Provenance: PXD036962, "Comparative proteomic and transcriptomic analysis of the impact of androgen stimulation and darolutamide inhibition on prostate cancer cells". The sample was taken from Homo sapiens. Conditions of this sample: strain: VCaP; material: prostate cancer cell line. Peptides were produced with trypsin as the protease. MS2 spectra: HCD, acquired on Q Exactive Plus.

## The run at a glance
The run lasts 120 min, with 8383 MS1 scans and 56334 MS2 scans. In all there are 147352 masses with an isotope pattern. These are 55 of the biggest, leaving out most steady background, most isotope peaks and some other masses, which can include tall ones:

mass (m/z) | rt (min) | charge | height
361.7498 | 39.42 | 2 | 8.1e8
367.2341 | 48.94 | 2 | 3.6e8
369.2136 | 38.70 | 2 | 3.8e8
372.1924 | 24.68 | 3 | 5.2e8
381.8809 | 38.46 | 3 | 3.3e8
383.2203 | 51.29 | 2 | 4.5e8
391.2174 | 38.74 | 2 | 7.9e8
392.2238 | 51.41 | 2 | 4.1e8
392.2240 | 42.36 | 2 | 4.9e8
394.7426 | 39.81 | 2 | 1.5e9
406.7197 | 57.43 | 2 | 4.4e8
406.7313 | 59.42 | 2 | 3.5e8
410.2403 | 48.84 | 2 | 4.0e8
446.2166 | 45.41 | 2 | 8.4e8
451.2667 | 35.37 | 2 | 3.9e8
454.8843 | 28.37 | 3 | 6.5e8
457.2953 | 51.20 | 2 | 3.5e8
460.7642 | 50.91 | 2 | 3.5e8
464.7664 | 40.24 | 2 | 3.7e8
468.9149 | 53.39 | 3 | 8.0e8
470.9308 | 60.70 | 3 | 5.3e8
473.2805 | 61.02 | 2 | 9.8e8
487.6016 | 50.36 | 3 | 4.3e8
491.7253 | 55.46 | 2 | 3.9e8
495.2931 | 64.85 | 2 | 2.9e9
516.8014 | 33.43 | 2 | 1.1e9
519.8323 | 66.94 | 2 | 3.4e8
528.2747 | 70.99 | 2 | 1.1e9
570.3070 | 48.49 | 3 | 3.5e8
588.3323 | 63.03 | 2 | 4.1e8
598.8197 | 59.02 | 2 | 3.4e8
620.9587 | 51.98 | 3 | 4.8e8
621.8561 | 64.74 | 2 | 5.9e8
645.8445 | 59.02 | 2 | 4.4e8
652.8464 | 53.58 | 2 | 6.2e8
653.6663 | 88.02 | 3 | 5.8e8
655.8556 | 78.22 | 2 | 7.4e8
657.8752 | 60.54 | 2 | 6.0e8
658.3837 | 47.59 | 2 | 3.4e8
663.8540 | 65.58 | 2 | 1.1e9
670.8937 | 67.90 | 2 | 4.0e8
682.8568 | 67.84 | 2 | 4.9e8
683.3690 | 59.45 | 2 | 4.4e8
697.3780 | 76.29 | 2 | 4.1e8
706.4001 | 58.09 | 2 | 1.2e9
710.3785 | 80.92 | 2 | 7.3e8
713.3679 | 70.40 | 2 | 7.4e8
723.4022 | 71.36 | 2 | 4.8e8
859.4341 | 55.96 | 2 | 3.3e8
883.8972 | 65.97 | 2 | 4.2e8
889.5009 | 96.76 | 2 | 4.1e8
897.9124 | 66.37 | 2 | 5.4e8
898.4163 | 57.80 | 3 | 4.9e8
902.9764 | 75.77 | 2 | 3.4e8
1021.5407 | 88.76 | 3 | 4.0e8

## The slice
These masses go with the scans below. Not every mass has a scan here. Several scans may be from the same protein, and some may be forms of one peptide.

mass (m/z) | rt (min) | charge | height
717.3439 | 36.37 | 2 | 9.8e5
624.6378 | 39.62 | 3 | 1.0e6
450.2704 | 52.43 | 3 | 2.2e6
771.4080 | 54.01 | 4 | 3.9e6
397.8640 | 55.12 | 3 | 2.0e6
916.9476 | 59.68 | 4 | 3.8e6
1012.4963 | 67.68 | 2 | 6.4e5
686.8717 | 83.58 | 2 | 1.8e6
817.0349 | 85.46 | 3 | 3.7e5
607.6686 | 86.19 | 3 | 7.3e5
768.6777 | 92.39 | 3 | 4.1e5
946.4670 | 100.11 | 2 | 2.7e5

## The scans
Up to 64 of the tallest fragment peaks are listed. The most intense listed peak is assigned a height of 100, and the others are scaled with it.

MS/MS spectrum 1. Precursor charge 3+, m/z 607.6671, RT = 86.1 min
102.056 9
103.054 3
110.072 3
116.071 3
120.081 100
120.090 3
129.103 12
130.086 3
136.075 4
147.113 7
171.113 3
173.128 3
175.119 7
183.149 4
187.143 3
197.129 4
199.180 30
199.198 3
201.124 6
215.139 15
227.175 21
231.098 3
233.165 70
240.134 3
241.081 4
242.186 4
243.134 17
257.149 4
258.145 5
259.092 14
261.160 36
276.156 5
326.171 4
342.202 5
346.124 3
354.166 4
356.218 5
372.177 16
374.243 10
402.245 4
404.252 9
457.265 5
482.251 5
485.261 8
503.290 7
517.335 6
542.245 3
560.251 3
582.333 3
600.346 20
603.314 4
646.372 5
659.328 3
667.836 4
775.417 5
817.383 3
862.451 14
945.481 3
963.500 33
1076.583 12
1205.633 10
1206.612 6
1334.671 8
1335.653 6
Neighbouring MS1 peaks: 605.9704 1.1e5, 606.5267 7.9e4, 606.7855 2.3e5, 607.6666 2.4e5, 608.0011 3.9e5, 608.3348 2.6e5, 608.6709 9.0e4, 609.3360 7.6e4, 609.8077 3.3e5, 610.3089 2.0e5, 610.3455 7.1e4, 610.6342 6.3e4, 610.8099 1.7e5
Fragment matches:
ion	m/z
y1 +K	147.113
y2 +E	276.156
y3 +K	404.252
y4 +L	517.335
y5 +E	646.372
y6 +E	775.417
y7 +S	862.451
y8 +T	963.500
y8^2	482.251
y9 +I	1076.583
y10 +E	1205.633
y10^2	603.314
y11 +E	1334.671
y11^2	667.836
b2 +LF	261.160
b3 +L	374.243
y1-H2O	129.103
y1-NH3	130.086
y2-H2O	258.145
y8-H2O	945.481
y11-NH3^2	659.328
a2	233.165
int(IT-CO)	187.143
int(IT-H2O)	197.129
int(LL-CO)	199.180
int(IT)	215.139
int(LL)	227.175
int(EE-CO)	231.098
int(EE-H2O)	241.081
int(LK)	242.186
int(LE)	243.134
int(EE)	259.092
int(SEE)	346.124
int(LEE-H2O)	354.166
int(LLE)	356.218
int(LEE)	372.177
int(LLEE)	485.261
int(FLLE)	503.290
E immonium	102.056
F immonium	120.081
Candidates:
#1 LFLLEEITSEELKEK	0.99

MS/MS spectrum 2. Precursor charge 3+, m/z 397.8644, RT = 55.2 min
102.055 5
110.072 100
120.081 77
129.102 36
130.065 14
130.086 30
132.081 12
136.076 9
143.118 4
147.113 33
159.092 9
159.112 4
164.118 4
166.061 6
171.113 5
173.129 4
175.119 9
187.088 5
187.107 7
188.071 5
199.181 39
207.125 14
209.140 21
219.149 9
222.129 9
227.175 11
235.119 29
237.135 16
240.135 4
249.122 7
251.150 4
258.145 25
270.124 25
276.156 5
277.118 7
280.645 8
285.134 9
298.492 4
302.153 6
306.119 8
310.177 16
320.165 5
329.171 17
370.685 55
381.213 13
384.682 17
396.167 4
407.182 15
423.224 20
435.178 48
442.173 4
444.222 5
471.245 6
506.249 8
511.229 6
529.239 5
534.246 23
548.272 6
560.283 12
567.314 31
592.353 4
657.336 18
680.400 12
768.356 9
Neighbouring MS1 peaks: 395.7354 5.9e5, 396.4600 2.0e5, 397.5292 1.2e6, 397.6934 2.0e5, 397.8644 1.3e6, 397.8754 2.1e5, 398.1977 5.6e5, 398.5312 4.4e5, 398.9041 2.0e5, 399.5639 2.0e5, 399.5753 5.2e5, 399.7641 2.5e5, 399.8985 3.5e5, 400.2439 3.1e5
Fragment matches:
ion	m/z
y1 +K	147.113
y2 +Y	310.177
b2 +TF	249.122
b5^2 +FSR	320.165
b6 +E	768.356
b6^2	384.682
y1-H2O	129.102
y1-NH3	130.086
E immonium	102.055
F immonium	120.081
Y immonium	136.076
Candidates:
#1 TFFSRENYK	0.95

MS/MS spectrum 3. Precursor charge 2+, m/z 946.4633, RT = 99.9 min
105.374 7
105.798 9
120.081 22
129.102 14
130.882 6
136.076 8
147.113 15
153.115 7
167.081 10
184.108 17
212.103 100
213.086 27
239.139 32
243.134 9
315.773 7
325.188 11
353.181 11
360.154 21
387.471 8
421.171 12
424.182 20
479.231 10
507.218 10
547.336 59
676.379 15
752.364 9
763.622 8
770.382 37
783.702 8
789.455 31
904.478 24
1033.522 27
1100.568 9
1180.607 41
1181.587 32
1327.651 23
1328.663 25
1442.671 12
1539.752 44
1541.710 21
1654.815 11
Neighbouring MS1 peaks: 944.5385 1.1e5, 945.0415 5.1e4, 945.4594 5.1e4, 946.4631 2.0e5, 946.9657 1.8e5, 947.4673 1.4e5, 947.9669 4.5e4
Fragment matches: nothing assigned
Candidates: no reliable match

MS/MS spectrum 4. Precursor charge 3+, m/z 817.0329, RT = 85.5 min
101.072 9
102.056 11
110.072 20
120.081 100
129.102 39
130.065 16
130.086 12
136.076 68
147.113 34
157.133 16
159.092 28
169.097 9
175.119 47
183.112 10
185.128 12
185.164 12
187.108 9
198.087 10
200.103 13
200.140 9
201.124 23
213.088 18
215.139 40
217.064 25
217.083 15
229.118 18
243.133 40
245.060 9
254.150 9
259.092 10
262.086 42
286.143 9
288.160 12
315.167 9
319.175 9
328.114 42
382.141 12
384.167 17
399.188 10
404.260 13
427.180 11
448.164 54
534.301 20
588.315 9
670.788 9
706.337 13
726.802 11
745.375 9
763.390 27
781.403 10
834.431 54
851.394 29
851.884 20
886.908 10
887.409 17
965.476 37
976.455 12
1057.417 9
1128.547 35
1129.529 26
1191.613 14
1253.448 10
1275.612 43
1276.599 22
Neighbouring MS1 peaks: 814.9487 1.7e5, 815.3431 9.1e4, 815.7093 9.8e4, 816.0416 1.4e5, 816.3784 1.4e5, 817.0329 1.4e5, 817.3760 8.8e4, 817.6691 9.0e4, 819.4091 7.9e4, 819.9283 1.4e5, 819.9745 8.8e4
Fragment matches:
ion	m/z
y1 +K	147.113
y3 +TR	404.260
y6 +TEE	763.390
y7 +A	834.431
y8 +M	965.476
y9 +Y	1128.547
y10 +F	1275.612
y14^2	851.394
y15^2 +A	886.908
b2 +M[Oxidation]N	262.086
b3 +W	448.164
y1-H2O	129.102
y1-NH3	130.086
y6-H2O	745.375
b2-CH4SO	198.087
b2-NH3	245.060
b3-CH4SO	384.167
int(AP)	169.097
int(ID-CO)	201.124
int(PD)	213.088
int(ID)	229.118
int(EE)	259.092
int(PDD)	328.114
int(PDDV)	427.180
E immonium	102.056
F immonium	120.081
Y immonium	136.076
W immonium	159.092
y15^2 M+1	887.409
Candidates:
#1 M[Oxidation]NWIDAPDDVFYMATEETRK via the M+1 peak	0.99

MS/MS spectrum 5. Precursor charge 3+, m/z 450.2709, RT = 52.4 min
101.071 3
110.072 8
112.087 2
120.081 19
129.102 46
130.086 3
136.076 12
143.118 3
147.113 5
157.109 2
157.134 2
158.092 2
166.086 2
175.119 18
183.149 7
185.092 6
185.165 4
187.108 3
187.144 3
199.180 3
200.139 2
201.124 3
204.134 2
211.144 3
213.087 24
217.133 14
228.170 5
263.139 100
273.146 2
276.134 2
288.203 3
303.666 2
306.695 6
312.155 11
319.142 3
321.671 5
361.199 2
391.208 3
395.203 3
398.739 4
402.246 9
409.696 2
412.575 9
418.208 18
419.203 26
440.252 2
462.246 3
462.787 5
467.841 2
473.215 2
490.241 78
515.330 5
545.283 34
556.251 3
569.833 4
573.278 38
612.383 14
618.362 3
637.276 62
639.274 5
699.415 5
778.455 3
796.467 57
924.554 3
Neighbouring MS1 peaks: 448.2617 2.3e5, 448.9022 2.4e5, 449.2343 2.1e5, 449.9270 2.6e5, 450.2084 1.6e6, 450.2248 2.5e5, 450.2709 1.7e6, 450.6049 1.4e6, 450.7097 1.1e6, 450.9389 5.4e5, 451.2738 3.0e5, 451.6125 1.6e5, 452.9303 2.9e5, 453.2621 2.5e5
Fragment matches:
ion	m/z
y1 +R	175.119
y2 +L	288.203
y3 +N	402.246
y4 +I	515.330
y5 +P	612.383
y5^2	306.695
y6 +S	699.415
y7 +P	796.467
y7^2	398.739
y8 +K	924.554
y8^2	462.787
y10^2 +DV	569.833
y11^2 +P	618.362
y11^3	412.575
b2 +LP	211.144
y1-H2O	157.109
y1-NH3	158.092
y7-H2O	778.455
a2	183.149
R-NH3 immonium	112.087
Candidates:
#1 LPDVKPSPINLR	0.99

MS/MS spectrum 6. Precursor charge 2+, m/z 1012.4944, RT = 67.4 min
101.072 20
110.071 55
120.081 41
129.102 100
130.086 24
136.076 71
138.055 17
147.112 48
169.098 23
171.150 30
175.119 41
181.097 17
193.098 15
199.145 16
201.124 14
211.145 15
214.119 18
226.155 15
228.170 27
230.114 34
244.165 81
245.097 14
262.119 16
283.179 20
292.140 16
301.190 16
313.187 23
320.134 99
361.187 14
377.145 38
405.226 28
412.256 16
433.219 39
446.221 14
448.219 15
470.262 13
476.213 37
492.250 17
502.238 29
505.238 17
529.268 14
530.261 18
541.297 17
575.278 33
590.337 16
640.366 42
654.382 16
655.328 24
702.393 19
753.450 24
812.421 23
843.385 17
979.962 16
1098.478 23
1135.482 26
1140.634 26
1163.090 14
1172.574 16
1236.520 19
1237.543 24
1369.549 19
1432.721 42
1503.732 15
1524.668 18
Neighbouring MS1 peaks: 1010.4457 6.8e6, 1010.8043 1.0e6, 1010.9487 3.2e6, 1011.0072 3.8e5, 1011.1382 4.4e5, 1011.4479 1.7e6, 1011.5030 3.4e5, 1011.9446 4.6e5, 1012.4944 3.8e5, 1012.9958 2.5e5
Fragment matches:
ion	m/z
y1 +K	147.112
y2 +P	244.165
y4 +SD	446.221
y10	1135.482
y11 +T	1236.520
b2 +VV	199.145
b4 +GG	313.187
b6 +FD	575.278
y1-H2O	129.102
y1-NH3	130.086
y2-H2O	226.155
a2	171.150
a3	228.170
int(VGG)	214.119
int(GGF)	262.119
int(VGGF)	361.187
int(GGFD)	377.145
F immonium	120.081
Candidates:
#1 VVGGFDVLTAM[Oxidation]ENVESDPK via the M+1 peak	0.85

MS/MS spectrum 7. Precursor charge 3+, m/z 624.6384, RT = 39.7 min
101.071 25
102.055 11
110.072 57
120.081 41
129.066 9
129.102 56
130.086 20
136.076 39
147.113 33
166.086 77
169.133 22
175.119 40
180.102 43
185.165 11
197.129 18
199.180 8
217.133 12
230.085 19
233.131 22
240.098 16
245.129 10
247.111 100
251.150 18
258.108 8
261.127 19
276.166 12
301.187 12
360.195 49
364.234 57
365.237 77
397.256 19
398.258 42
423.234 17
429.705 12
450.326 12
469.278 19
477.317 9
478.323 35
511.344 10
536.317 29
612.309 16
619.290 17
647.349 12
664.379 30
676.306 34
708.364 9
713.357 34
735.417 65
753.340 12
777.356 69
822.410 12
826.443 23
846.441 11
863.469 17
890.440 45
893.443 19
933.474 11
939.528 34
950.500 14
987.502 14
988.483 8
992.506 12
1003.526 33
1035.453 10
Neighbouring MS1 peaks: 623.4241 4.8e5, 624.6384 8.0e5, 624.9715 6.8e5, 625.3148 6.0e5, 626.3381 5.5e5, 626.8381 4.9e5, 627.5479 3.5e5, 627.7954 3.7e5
Fragment matches:
ion	m/z
y1 +R	175.119
y2 +T	276.166
y3 +F	423.234
y4 +L	536.317
y5 +Q	664.379
y6 +A	735.417
y7 +Q	863.469
y8 +S	950.500
b2 +LM[Oxidation]	261.127
y5-NH3	647.349
y7-NH3	846.441
y8-NH3	933.474
b2-CH4SO	197.129
a2	233.131
Q immonium	101.071
E immonium	102.055
F immonium	120.081
Candidates:
#1 LM[Oxidation]KEEQM[Oxidation]SQAQLFTR	0.99

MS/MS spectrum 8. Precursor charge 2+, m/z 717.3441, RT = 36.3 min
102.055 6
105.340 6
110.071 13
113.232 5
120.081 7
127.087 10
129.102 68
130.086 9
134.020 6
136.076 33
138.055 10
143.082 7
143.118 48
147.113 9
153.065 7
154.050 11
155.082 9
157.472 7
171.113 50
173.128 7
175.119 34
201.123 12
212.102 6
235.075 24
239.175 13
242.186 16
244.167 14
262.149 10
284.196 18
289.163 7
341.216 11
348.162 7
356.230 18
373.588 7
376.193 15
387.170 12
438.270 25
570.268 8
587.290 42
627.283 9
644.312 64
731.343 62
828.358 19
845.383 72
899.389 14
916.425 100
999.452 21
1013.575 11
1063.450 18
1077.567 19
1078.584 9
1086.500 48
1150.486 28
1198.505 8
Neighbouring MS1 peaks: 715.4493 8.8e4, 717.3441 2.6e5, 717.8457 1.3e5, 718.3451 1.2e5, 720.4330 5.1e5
Fragment matches:
ion	m/z
y1 +R	175.119
y2 +N	289.163
y3 +S	376.193
y5 +PN	587.290
y6 +G	644.312
y7 +S	731.343
y8 +N	845.383
y9 +A	916.425
y10 +M[Oxidation]	1063.450
y11 +S	1150.486
b2 +GI	171.113
b3 +L	284.196
y5-NH3	570.268
y6-NH3	627.283
y8-NH3	828.358
y9-NH3	899.389
a2	143.118
int(GP-CO)	127.087
int(GP)	155.082
int(LS-CO)	173.128
int(LS)	201.123
int(PN)	212.102
int(SM[Oxidation])	235.075
int(LSM[Oxidation])	348.162
Candidates:
#1 GILSM[Oxidation]ANSGPNSNR	0.99

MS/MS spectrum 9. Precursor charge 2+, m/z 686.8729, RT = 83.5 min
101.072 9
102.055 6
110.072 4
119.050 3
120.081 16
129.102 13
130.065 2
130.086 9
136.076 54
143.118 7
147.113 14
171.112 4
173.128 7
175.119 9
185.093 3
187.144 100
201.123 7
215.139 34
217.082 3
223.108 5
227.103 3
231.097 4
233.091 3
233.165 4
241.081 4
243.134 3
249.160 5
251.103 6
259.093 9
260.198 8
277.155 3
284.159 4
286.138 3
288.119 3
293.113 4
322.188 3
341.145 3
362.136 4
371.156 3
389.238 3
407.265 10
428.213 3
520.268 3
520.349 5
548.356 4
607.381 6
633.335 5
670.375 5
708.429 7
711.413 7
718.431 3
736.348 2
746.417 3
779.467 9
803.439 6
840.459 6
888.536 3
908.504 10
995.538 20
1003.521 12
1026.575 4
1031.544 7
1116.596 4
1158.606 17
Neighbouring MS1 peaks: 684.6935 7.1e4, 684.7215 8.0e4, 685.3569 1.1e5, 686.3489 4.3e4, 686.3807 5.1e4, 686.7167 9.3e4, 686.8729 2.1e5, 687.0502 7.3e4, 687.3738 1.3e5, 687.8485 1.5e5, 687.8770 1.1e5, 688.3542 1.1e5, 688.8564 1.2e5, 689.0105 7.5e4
Fragment matches:
ion	m/z
y1 +K	147.113
y2 +I	260.198
y3 +F	407.265
y4 +L	520.349
y5 +S	607.381
y6 +T	708.429
y7 +A	779.467
y8 +E	908.504
y9 +S	995.538
y10 +Y	1158.606
b2 +TL	215.139
y1-H2O	129.102
y1-NH3	130.086
a2	187.144
int(SL-CO)	173.128
int(SL)	201.123
int(SE)	217.082
int(YS-CO)	223.108
int(YS-H2O)	233.091
int(LY-CO)	249.160
int(YS)	251.103
int(LY)	277.155
int(SEA)	288.119
E immonium	102.055
F immonium	120.081
Y immonium	136.076
Candidates:
#1 TLYSEATSLFIK	0.99

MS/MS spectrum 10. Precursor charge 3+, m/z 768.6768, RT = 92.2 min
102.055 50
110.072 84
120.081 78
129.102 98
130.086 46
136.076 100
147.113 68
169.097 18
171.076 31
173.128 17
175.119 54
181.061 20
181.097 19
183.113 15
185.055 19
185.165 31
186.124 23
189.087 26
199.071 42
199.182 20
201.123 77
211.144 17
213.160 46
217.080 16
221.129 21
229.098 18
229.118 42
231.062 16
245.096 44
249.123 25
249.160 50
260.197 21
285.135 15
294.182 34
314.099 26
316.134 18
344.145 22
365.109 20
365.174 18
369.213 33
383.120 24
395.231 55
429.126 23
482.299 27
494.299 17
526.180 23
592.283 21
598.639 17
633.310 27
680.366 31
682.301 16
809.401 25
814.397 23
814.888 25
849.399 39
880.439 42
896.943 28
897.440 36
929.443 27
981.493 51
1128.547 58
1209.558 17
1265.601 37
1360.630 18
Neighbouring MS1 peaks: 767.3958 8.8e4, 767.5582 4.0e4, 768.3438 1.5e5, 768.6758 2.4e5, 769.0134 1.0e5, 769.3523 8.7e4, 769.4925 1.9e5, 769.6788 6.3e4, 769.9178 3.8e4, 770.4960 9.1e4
Fragment matches: nothing assigned
Candidates: unidentified

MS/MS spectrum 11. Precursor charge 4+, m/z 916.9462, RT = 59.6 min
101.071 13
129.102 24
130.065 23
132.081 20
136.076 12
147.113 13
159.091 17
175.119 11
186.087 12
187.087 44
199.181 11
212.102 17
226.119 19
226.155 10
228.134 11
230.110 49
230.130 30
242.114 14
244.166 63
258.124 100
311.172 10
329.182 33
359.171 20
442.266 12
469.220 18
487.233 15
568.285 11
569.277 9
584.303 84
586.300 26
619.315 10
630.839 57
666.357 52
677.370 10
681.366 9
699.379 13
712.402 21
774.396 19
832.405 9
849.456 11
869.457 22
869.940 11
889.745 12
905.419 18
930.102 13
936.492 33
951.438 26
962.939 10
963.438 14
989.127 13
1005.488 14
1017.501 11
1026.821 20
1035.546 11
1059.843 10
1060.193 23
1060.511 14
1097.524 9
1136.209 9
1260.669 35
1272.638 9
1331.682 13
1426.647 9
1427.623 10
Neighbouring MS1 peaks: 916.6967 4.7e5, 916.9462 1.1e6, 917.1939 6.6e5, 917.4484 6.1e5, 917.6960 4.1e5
Fragment matches: nothing assigned
Candidates: not identified

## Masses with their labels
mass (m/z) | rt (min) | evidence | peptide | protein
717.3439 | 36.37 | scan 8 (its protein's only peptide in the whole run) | GILSM[Oxidation]ANSGPNSNR | PPIL2 (rests on one peptide)
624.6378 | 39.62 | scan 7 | LM[Oxidation]KEEQM[Oxidation]SQAQLFTR | THEM4
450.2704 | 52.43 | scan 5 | LPDVKPSPINLR | BCLAF3
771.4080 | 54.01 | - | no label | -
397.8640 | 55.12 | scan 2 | TFFSRENYK | ICE2
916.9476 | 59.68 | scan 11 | no label | -
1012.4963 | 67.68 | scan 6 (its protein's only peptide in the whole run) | VVGGFDVLTAM[Oxidation]ENVESDPK via the M+1 peak | PPIL2 (rests on one peptide)
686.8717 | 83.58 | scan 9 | TLYSEATSLFIK | THEM4
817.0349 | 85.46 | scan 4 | M[Oxidation]NWIDAPDDVFYMATEETRK via the M+1 peak | MTA1
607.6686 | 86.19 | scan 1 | LFLLEEITSEELKEK | ICE2
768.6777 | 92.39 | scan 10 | no label | -
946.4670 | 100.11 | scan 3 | no label | -

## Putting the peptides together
- Scans 1 and 2: 2 peptides of Little elongation complex subunit 2 (ICE2, Q659A1). These scans cover residues 24-32 and 818-832 of its 982 residues.
- Scans 6 and 8: 2 peptides of RING-type E3 ubiquitin-protein ligase PPIL2 (PPIL2, Q13356). These scans cover residues 364-377 and 400-418 of its 520 residues.
- Scans 7 and 9: 2 peptides of Acyl-coenzyme A thioesterase THEM4 (THEM4, Q5T1C6). These scans cover residues 99-113 and 221-232 of its 240 residues.